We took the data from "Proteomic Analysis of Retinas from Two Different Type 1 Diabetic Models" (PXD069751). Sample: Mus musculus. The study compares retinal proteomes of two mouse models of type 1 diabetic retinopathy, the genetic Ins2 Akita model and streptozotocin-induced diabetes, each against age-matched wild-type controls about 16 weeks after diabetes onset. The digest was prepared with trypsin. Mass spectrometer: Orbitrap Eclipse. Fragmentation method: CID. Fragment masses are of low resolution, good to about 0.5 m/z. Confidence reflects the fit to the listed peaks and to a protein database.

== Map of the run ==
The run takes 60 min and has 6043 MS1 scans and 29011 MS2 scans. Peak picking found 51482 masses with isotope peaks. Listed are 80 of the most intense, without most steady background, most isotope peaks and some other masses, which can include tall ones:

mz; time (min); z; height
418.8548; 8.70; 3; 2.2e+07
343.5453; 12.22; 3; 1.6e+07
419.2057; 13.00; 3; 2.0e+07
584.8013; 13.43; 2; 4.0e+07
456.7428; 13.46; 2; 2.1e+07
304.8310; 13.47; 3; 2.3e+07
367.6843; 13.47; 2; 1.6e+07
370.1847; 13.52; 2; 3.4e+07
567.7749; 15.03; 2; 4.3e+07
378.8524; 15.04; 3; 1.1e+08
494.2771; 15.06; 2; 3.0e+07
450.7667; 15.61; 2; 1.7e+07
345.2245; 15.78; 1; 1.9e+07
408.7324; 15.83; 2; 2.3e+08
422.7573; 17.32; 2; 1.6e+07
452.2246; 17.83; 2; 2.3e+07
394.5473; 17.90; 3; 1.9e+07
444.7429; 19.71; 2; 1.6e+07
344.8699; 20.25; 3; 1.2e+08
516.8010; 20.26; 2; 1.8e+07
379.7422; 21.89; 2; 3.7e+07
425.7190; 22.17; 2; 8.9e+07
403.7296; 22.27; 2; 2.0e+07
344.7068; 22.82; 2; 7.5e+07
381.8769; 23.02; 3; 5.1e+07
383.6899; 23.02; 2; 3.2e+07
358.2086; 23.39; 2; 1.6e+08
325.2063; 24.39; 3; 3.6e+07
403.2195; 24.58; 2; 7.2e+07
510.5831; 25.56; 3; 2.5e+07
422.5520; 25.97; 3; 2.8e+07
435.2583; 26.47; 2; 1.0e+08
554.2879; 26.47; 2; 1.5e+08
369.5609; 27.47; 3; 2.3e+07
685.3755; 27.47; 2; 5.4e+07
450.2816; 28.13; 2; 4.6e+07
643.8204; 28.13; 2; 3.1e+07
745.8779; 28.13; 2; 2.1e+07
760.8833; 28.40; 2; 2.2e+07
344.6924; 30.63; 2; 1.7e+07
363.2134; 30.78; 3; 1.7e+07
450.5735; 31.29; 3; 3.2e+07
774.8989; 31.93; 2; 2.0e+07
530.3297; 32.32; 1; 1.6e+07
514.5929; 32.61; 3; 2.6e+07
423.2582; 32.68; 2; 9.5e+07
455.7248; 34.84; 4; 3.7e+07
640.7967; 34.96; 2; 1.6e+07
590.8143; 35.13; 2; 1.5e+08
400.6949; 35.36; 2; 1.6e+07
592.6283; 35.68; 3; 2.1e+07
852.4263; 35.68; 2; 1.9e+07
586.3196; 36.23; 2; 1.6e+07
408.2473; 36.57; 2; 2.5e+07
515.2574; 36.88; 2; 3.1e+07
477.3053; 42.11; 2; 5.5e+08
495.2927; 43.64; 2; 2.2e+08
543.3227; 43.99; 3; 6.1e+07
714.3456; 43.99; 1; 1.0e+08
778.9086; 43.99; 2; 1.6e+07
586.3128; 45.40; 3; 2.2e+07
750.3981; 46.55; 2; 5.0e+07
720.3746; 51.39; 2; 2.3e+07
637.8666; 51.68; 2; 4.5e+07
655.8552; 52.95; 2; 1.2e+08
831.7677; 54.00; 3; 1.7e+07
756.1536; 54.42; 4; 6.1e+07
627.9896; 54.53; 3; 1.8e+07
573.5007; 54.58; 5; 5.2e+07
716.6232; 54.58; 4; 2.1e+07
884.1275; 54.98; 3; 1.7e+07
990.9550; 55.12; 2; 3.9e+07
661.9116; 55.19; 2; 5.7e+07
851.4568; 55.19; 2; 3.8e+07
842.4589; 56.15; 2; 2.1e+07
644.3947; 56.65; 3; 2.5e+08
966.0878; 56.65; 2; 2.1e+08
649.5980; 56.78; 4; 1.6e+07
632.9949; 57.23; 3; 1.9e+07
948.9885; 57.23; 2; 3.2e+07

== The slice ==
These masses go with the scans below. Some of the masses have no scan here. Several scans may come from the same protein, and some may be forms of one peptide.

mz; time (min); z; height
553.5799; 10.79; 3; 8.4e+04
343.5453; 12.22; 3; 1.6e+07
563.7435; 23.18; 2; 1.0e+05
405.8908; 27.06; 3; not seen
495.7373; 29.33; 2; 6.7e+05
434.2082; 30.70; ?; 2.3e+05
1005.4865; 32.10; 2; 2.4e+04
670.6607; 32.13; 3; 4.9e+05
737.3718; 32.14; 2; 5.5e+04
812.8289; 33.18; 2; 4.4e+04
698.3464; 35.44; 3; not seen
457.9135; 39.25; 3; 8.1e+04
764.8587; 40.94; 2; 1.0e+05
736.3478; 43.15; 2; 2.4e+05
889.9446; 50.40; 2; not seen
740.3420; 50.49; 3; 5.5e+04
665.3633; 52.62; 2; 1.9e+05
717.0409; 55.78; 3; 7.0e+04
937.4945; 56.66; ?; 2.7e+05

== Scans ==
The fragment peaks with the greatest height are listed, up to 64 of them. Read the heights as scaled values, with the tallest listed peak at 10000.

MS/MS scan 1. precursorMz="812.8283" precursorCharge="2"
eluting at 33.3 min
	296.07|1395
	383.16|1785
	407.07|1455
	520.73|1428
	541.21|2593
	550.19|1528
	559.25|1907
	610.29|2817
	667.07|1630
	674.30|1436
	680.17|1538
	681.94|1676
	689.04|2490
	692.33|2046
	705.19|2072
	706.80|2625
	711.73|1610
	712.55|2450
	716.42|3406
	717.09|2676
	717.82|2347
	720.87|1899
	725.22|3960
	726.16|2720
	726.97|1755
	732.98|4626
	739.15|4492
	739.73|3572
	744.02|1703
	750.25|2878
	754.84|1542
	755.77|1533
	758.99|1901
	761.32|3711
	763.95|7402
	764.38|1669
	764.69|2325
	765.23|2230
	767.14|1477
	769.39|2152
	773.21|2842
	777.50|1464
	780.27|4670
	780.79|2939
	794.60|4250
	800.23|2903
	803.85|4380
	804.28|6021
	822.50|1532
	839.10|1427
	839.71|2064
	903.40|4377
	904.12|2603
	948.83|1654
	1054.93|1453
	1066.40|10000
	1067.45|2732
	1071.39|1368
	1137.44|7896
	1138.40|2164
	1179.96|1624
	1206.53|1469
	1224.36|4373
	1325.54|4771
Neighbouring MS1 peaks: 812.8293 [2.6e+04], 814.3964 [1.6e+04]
Interpreted peaks: 1066.40 (y8+), 1137.44 (y9+), 804.28 (precursor-H2O++), 1325.54 (y11+), 903.40 (y7+), 1224.36 (y10+), 800.23 (y6+), 1067.45 (y8+ isotope), 541.21 (b6-H2O+), 1138.40 (y9+ isotope), 769.39 (y13++), 559.25 (b6+), 720.87 (y12++), 383.16 (b4-H2O+), 407.07 (y3+)
Proposed peptide: SPDTSAYCYETMEK
Confidence: 99%
Close rivals: -
From: Microtubule-associated protein 1B (Map1b, P14873)

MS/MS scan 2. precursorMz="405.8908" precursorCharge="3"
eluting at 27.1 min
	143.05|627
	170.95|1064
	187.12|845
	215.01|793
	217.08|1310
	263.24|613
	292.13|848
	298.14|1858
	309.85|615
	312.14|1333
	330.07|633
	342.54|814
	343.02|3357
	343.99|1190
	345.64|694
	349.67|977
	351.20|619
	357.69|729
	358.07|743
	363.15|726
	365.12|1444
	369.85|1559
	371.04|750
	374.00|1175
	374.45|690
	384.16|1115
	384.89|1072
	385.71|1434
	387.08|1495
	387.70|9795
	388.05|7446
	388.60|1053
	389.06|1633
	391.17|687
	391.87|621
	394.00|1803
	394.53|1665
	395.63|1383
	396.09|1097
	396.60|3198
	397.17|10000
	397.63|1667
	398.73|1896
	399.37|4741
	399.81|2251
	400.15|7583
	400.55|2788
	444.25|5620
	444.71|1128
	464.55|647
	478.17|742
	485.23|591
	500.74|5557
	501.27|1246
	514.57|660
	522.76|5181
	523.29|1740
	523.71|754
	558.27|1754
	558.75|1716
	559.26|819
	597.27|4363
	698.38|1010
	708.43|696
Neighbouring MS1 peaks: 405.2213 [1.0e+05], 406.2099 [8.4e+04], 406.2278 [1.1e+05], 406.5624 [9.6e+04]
Interpreted peaks: 387.70 (y7++), 400.15 (precursor-H2O+++), 444.25 (y8++), 500.74 (y9++), 394.00 (b7++), 558.27 (b5+), 312.14 (b3-H2O+), 217.08 (b2+), 384.89 (b7-H2O++), 330.07 (b3+)
Proposed peptide: ESIIDVEGVVR
Confidence: 90%
Close rivals: -
From: Aspartate--tRNA ligase, cytoplasmic (Dars1, Q922B2)

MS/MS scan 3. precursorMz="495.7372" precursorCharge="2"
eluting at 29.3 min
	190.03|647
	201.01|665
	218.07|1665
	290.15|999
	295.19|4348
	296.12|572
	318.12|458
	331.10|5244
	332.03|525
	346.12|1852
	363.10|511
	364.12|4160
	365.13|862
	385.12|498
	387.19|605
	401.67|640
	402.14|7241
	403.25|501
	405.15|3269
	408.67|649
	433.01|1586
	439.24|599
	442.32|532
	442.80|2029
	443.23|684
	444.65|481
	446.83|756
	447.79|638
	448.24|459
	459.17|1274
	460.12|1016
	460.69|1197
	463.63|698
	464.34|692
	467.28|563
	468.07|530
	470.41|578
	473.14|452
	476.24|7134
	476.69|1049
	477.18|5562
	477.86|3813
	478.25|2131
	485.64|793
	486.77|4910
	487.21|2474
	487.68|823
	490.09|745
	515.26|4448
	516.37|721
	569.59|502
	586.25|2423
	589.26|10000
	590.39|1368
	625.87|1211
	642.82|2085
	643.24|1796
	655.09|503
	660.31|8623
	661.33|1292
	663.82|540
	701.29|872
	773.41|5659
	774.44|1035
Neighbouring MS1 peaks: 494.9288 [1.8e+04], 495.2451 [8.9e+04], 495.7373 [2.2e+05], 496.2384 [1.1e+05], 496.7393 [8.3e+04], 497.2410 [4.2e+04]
Interpreted peaks: 589.26 (y5+), 660.31 (y6+), 402.14 (b4+), 476.24 (y4+), 773.41 (y7+), 331.10 (b3+), 486.77 (precursor-H2O++), 515.26 (b5+), 295.19 (y5++), 405.15 (y3+), 586.25 (b6+), 643.24 (y6-NH3+), 218.07 (b2+), 590.39 (y5+ isotope), 661.33 (y6+ isotope), 459.17 (y4-NH3+), 774.44 (y7+ isotope), 290.15 (y2+), 701.29 (b7+), 516.37 (b5+ isotope), 201.01 (b2-NH3+), 190.03 (a2+), 403.25 (b4+ isotope), 385.12 (b4-NH3+)
Proposed peptide: NCLALADDR
Confidence: 99%
Close rivals: -
From: Core histone macro-H2A.1 (Macroh2a1, Q9QZQ8)

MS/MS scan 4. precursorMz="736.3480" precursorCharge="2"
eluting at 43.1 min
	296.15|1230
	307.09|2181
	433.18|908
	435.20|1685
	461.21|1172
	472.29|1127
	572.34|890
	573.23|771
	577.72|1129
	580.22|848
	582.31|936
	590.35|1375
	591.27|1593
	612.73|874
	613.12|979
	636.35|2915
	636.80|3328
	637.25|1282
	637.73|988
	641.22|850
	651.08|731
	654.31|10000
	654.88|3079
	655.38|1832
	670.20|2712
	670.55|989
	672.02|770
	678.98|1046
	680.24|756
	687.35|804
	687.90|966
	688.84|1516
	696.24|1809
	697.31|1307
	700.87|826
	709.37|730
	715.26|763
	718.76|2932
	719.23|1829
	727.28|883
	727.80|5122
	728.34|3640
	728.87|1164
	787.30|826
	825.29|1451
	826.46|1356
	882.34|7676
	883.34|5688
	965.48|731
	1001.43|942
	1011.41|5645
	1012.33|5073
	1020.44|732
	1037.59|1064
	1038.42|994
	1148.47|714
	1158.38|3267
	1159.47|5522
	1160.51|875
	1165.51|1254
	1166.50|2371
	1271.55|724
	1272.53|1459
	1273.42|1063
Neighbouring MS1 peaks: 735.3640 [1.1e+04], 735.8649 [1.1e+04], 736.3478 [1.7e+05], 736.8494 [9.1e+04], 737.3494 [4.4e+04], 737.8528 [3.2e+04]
Interpreted peaks: 882.34 (y8+), 1011.41 (y9+), 1158.38 (y10+), 636.35 (y11++), 307.09 (y3+), 696.24 (y6+), 435.20 (y4+), 825.29 (y7+), 590.35 (b5+), 1165.51 (b10+), 296.15 (b3-H2O+), 461.21 (b4+), 1037.59 (b9+), 582.31 (y5+), 572.34 (b5-H2O+), 727.28 (precursor-H2O++), 1020.44 (b9-NH3+), 1271.55 (y11+), 1148.47 (b10-NH3+)
Proposed peptide: VTLFEGENFQGCK
Confidence: 99%
Close rivals: -
From: Beta-crystallin A2 (Cryba2, Q9JJV1)

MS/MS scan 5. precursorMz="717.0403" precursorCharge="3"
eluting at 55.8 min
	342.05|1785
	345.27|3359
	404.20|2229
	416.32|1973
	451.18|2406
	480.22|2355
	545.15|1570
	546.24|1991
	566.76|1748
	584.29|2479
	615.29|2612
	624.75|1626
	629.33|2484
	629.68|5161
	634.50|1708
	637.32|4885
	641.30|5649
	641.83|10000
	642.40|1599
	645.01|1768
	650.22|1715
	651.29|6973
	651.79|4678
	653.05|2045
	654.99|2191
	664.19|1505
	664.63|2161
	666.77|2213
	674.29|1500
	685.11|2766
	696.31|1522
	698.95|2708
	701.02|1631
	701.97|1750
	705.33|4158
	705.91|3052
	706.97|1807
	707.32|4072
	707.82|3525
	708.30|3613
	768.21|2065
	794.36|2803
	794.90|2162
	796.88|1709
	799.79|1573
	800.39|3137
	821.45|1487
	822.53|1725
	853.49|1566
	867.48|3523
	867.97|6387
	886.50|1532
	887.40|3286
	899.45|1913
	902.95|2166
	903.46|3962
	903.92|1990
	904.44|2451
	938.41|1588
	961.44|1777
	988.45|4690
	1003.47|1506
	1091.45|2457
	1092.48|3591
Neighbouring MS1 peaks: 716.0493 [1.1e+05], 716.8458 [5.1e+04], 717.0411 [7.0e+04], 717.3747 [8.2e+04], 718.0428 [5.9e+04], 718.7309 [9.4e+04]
Interpreted peaks: 988.45 (b20++), 867.48 (b17++), 345.27 (y3+), 800.39 (b8-H2O+ or y8-NH3+), 615.29 (y6+), 666.77 (b13++ or y13++), 902.95 (b18++), 768.21 (b15++), 546.24 (b5-NH3+), 416.32 (y4+), 961.44 (y19++), 886.50 (y9-H2O+), 1003.47 (y10+)
Proposed peptide: LNFSTPASTNIVSVCQAAGLR
Confidence: 90%
Close rivals: -
From: Phosphoribosylformylglycinamidine synthase (Pfas, Q5SUR0)

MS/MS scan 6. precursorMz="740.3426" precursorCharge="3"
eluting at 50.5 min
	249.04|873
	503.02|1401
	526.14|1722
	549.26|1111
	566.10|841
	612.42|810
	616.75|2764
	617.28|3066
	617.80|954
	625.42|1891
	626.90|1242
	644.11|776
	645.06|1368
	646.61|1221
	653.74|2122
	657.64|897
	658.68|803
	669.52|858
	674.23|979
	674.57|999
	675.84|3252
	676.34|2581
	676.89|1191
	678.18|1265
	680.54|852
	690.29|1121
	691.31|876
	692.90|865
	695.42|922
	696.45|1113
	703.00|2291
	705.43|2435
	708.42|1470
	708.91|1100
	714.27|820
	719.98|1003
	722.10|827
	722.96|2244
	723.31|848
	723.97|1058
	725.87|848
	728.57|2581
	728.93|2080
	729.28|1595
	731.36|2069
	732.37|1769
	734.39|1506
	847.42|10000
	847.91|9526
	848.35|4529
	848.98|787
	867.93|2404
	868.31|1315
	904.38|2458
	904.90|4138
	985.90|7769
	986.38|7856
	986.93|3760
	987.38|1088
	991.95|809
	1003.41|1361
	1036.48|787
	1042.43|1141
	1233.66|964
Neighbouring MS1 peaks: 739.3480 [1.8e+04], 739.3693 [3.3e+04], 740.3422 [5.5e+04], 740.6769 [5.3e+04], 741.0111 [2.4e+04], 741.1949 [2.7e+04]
Interpreted peaks: 847.42 (y14++), 986.38 (y16++), 904.90 (y15++), 675.84 (y11++), 526.14 (b4+), 734.39 (y6+), 249.04 (b2+), 1036.48 (y17++)
Proposed peptide: FTYNPMDPLDYKDQSAWK
Confidence: 90%
Close rivals: -
From: Cone-rod homeobox protein (Crx, O54751)

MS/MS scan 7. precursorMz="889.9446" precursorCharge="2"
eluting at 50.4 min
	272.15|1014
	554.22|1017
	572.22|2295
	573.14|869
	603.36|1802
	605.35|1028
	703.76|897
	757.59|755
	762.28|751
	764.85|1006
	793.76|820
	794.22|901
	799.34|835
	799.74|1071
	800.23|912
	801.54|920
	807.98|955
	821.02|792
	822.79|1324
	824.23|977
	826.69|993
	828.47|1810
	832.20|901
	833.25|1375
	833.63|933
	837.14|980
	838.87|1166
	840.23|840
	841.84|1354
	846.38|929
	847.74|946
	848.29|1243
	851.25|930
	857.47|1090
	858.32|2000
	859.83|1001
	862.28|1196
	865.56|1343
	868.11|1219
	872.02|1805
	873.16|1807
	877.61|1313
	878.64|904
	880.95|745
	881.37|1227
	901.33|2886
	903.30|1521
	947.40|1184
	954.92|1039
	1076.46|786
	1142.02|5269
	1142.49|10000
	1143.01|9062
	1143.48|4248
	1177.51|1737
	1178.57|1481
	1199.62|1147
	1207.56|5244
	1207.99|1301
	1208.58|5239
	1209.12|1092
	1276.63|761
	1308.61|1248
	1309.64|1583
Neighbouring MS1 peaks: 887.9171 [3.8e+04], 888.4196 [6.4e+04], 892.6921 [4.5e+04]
Interpreted peaks: 1207.56 (y13+), 572.22 (b5+), 865.56 (y9+), 1308.61 (y14+), 857.47 (b8+), 554.22 (b5-H2O+), 573.14 (b5+ isotope), 880.95 (precursor-H2O++)
Proposed peptide: DLELTPTSGTLCGSLSGK
Confidence: 65%
Close rivals: -
From: MAGUK p55 subfamily member 2 (Mpp2, Q9WV34), if the peptide is right

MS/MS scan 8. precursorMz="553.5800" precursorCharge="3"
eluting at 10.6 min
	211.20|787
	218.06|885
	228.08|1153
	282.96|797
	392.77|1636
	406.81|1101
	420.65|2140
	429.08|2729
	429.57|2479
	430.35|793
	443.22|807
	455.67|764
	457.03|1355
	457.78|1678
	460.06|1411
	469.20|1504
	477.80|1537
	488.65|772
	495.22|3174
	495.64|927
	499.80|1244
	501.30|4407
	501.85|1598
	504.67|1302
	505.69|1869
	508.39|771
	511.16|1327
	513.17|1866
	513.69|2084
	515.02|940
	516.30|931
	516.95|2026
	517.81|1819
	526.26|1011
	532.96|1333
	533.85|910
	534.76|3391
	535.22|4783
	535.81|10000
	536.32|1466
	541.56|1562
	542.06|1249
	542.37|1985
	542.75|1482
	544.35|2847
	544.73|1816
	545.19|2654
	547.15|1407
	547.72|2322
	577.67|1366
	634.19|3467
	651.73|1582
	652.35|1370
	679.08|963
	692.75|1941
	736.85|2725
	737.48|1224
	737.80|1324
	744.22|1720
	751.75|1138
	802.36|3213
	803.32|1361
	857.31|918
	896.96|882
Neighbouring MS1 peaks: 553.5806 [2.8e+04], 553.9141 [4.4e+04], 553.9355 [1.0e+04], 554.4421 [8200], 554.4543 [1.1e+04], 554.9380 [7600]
Interpreted peaks: 634.19 (y6+), 802.36 (y8+), 736.85 (y15++), 547.72 (precursor-H2O+++), 513.17 (b11++), 477.80 (b10++), 577.67 (b12++), 803.32 (y8+ isotope), 857.31 (b9+), 218.06 (y2+), 443.22 (b5+)
Proposed peptide: ADAGKDANNPAEN[Deamidated]GDAK
Confidence: 90%
Close rivals: -
From: Non-histone chromosomal protein HMG-17 (Hmgn2, P09602)

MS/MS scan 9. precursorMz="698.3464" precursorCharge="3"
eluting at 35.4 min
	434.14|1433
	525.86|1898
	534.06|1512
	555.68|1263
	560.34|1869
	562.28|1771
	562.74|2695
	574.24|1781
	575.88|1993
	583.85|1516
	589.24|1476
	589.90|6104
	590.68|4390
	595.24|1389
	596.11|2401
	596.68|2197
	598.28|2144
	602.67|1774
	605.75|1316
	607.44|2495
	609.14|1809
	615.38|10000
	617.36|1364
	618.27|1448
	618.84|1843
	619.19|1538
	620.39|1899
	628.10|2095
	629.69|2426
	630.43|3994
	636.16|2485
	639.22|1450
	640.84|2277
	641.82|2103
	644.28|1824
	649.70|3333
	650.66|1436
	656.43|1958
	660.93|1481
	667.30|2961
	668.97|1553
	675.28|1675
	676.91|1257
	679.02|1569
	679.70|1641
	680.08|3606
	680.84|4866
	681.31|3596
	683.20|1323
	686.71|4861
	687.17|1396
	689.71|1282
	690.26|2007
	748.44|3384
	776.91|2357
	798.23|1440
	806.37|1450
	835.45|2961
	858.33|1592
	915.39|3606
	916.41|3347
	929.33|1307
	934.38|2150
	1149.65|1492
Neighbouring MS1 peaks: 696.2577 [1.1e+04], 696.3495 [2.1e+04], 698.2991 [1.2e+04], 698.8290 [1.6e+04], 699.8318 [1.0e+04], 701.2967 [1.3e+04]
Interpreted peaks: 589.90 (b11++), 915.39 (y8+), 748.44 (b14++), 835.45 (b8+), 776.91 (b15++), 598.28 (y5+), 525.86 (b10++), 858.33 (y7+), 618.27 (b12++)
Proposed peptide: SAQLQHAVQSQGFIGYCQK
Confidence: 50%
Close rivals: -
From: Protein transport protein Sec31A (Sec31a, Q3UPL0), if the peptide is right

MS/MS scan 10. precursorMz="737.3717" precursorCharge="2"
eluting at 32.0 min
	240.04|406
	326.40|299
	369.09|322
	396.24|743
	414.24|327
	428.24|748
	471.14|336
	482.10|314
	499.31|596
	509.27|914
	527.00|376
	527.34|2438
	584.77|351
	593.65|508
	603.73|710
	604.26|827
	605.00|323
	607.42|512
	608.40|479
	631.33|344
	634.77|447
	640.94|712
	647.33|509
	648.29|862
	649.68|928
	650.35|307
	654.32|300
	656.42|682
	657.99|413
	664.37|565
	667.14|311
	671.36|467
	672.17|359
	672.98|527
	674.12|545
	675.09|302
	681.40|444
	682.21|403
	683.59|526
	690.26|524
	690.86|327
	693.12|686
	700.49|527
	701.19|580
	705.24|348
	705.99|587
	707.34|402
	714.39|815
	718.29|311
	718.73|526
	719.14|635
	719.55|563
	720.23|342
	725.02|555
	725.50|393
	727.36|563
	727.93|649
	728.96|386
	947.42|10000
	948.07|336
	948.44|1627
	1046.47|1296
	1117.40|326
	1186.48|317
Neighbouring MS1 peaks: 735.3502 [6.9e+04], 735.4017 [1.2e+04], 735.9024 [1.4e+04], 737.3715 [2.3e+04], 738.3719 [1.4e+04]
Interpreted peaks: 947.42 (y10+), 527.34 (b6+), 1046.47 (y11+), 509.27 (b6-H2O+), 428.24 (b5+), 499.31 (a6+), 664.37 (y7+), 647.33 (y7-NH3+), 1186.48 (y13-H2O+)
Proposed peptide: VGLSAVPADACSGAQK
Confidence: 90%
Close rivals: -
From: N-acylneuraminate cytidylyltransferase (Cmas, Q99KK2)

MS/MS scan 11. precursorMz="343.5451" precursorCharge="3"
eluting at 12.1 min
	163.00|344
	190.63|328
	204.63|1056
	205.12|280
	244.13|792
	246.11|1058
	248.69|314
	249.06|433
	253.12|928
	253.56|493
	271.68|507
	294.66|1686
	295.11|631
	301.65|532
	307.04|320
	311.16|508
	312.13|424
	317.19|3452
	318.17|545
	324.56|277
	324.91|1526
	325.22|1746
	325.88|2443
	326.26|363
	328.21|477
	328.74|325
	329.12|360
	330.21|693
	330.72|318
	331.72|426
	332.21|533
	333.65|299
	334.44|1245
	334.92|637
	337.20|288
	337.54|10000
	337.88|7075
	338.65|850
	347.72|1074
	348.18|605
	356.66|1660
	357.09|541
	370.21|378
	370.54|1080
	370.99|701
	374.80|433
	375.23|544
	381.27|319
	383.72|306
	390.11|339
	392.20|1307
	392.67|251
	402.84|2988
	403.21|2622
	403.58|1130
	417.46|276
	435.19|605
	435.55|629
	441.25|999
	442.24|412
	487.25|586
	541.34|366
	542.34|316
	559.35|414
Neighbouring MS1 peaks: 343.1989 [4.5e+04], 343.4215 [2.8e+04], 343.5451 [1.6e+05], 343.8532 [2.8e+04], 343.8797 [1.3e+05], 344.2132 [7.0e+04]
Interpreted peaks: 337.54 (precursor-H2O+++), 317.19 (y3+), 356.66 (b6++), 347.72 (b6-H2O++), 487.25 (y5+)
Proposed peptide: KQREAVLGK
Confidence: 45%
Close rivals: -
From: Coiled-coil domain-containing protein 187 (Ccdc187, Q8C5V8), if the peptide is right

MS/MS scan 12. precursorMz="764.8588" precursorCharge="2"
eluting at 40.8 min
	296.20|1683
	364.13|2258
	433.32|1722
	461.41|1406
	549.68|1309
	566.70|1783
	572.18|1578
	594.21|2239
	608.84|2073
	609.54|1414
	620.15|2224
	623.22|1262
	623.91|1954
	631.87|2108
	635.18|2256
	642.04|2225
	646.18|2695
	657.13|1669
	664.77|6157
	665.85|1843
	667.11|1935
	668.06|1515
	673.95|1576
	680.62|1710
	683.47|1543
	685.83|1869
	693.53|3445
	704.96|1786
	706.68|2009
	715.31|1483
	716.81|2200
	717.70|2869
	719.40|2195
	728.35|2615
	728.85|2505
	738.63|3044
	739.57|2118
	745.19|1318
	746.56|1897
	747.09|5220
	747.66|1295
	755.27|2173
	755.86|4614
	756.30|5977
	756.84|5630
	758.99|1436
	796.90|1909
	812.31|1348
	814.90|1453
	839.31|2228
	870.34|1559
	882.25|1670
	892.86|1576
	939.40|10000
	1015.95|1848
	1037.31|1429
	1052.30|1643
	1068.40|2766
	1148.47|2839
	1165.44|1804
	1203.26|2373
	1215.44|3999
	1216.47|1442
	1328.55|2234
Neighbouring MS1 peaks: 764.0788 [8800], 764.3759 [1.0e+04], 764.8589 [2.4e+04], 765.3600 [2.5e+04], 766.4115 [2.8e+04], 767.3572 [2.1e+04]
Relative to scan 4, this peptide measures about 57.02 Da heavier. The peaks in common include scan 4's b10+. Moved by the same mass: that scan's y3+ to 364.13, y7+ to 882.25, y8+ to 939.40, y9+ to 1068.40, y10+ to 1215.44.
Interpreted peaks: 939.40 (y8+), 664.77 (y11++), 756.30 (precursor-H2O++), 756.84 (precursor-NH3++), 1215.44 (y10+), 1148.47 (b10-NH3+), 1068.40 (y9+), 364.13 (y3+), 1328.55 (y11+), 1165.44 (b10+), 296.20 (b3-H2O+), 882.25 (y7+), 572.18 (b5-H2O+), 715.31 (y12++), 1216.47 (y10+ isotope)
Proposed peptide: VTLFEGENFQGC[Carbamidomethyl]K
Confidence: 99%
Close rivals: -
From: Beta-crystallin A2 (Cryba2, Q9JJV1)

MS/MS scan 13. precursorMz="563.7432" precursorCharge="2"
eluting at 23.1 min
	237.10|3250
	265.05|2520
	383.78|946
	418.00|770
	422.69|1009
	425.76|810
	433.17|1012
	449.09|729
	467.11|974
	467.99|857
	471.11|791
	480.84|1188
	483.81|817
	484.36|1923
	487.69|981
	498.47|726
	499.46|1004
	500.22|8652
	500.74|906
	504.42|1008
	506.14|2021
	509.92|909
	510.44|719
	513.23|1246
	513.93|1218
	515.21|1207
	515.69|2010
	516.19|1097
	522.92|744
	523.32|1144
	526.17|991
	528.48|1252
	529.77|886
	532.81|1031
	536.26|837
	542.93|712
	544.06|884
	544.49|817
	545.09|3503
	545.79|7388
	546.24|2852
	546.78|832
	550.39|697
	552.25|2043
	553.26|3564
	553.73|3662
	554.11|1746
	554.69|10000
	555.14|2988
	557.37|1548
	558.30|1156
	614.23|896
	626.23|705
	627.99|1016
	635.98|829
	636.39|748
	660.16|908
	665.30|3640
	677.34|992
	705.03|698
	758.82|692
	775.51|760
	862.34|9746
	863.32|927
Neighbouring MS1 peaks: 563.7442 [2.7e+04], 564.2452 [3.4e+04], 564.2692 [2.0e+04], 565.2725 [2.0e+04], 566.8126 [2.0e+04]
Interpreted peaks: 554.69 (precursor-H2O++), 862.34 (y8+), 237.10 (a2+), 265.05 (b2+), 513.23 (y5+), 467.11 (b4+), 863.32 (y8+ isotope), 660.16 (y6+), 614.23 (b5+), 775.51 (y7+), 449.09 (b4-H2O+)
Proposed peptide: TYSDFGTQAH
Confidence: 30%
Close rivals: -
From: Beta-crystallin A2 (Cryba2, Q9JJV1), if the peptide is right

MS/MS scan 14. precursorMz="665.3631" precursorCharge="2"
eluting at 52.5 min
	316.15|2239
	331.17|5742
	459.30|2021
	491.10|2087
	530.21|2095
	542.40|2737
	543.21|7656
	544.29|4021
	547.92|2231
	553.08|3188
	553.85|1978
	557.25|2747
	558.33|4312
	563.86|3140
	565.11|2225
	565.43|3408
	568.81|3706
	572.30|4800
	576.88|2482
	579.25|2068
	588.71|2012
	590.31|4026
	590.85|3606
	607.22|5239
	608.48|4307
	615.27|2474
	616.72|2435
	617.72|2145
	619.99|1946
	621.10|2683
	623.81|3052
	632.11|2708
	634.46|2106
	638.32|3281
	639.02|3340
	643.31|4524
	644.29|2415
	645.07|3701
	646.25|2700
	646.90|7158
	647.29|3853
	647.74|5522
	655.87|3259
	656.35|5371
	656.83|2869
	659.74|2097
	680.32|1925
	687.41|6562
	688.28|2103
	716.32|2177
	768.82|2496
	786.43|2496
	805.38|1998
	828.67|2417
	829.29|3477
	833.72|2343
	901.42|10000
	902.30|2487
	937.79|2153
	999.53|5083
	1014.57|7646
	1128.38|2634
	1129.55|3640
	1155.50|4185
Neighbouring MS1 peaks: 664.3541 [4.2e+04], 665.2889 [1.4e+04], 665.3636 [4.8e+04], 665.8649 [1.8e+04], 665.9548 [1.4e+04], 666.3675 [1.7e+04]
Interpreted peaks: 901.42 (y8+), 1014.57 (y9+), 687.41 (y6+), 331.17 (y3+), 656.35 (precursor-H2O++), 999.53 (b9+), 572.30 (y5+), 643.31 (b6+), 1155.50 (b11+), 557.25 (y10++), 786.43 (y7+), 902.30 (y8+ isotope), 644.29 (b6+ isotope), 316.15 (b3+), 688.28 (y6+ isotope), 459.30 (y4+)
Proposed peptide: ICVLDVDLQGVR
Confidence: 99%
Close rivals: -
From: Guanylate kinase (Guk1, Q64520)

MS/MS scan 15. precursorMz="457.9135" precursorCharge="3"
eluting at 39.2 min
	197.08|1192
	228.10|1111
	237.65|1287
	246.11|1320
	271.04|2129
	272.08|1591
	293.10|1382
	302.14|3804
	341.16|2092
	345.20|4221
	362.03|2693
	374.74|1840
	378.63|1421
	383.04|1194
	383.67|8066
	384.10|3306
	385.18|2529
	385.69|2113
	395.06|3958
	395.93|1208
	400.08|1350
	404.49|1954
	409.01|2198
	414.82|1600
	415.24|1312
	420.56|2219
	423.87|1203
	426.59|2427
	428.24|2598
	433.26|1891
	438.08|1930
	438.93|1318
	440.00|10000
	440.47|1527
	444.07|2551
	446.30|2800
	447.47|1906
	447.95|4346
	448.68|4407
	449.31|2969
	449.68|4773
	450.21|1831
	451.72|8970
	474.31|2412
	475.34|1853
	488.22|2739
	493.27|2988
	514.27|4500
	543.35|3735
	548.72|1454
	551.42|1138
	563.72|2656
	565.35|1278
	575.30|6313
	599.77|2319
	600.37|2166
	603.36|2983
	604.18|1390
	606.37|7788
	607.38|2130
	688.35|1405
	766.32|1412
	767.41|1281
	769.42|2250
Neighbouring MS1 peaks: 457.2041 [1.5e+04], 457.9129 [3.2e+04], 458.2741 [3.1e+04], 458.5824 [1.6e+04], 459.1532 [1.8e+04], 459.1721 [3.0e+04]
Interpreted peaks: 440.00 (y7++), 383.67 (y6++), 606.37 (b5+), 449.68 (b7++), 514.27 (b8++), 345.20 (y3+), 302.14 (y5++), 493.27 (b4+), 603.36 (y5+), 563.72 (b9++), 474.31 (y4+), 769.42 (b6+), 607.38 (b5+ isotope), 766.32 (y6+), 604.18 (y5+ isotope), 246.11 (y2+)
Proposed peptide: HELLIYEEVAR
Confidence: 99%
Close rivals: -
From: MAGUK p55 subfamily member 2 (Mpp2, Q9WV34)

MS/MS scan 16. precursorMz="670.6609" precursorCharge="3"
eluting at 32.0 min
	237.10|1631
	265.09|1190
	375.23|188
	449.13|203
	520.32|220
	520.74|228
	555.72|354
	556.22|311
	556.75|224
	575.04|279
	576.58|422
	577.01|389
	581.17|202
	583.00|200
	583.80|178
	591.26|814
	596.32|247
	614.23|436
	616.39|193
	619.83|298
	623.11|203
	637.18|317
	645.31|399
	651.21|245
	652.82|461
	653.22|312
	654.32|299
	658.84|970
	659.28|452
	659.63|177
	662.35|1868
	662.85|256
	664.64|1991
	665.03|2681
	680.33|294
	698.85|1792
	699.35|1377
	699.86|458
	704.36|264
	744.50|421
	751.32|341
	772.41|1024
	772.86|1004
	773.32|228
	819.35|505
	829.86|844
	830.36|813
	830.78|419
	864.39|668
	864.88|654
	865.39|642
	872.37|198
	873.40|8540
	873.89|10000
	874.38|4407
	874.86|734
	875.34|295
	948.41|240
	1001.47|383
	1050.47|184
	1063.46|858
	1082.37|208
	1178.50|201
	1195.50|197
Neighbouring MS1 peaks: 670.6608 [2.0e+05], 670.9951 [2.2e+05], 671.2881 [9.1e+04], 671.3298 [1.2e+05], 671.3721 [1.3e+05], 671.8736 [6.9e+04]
Interpreted peaks: 873.89 (y16++), 665.03 (precursor-H2O+++), 698.85 (y13++), 237.10 (a2+), 265.09 (b2+), 772.86 (y14++), 829.86 (y15++), 614.23 (b5+), 744.50 (y6+), 555.72 (y10++), 653.22 (b6-H2O+), 619.83 (y11++), 520.32 (y9++), 449.13 (b4-H2O+), 616.39 (y5+), 375.23 (y3+)
Proposed peptide: TYSDFGTQAHTGQLQSIR
Confidence: 99%
Close rivals: -
From: Beta-crystallin A2 (Cryba2, Q9JJV1)

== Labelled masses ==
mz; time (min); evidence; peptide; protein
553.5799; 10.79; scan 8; ADAGKDANNPAEN[Deamidated]GDAK; Hmgn2
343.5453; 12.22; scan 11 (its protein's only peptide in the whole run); KQREAVLGK (only a guess); Ccdc187, if the peptide is right (rests on one peptide)
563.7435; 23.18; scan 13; TYSDFGTQAH (only a guess); Cryba2, if the peptide is right
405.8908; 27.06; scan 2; ESIIDVEGVVR; Dars1
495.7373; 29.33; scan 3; NCLALADDR; Macroh2a1
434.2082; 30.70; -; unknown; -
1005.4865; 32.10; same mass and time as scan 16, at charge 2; TYSDFGTQAHTGQLQSIR; Cryba2
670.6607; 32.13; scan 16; TYSDFGTQAHTGQLQSIR; Cryba2
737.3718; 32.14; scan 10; VGLSAVPADACSGAQK; Cmas
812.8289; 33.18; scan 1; SPDTSAYCYETMEK; Map1b
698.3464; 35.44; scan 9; SAQLQHAVQSQGFIGYCQK (only a guess); Sec31a, if the peptide is right
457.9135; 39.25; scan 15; HELLIYEEVAR; Mpp2
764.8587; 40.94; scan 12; VTLFEGENFQGC[Carbamidomethyl]K; Cryba2
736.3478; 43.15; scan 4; VTLFEGENFQGCK; Cryba2
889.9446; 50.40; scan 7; DLELTPTSGTLCGSLSGK (uncertain); Mpp2, if the peptide is right
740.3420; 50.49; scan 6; FTYNPMDPLDYKDQSAWK; Crx
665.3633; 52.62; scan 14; ICVLDVDLQGVR; Guk1
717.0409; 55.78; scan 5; LNFSTPASTNIVSVCQAAGLR; Pfas
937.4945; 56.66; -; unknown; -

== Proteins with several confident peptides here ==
- Scans 4, 12 and 16: 2 peptides of Beta-crystallin A2 (Cryba2, Q9JJV1). These scans cover residues 108-120 and 176-193 of its 197 residues. Scan 13 may belong here too.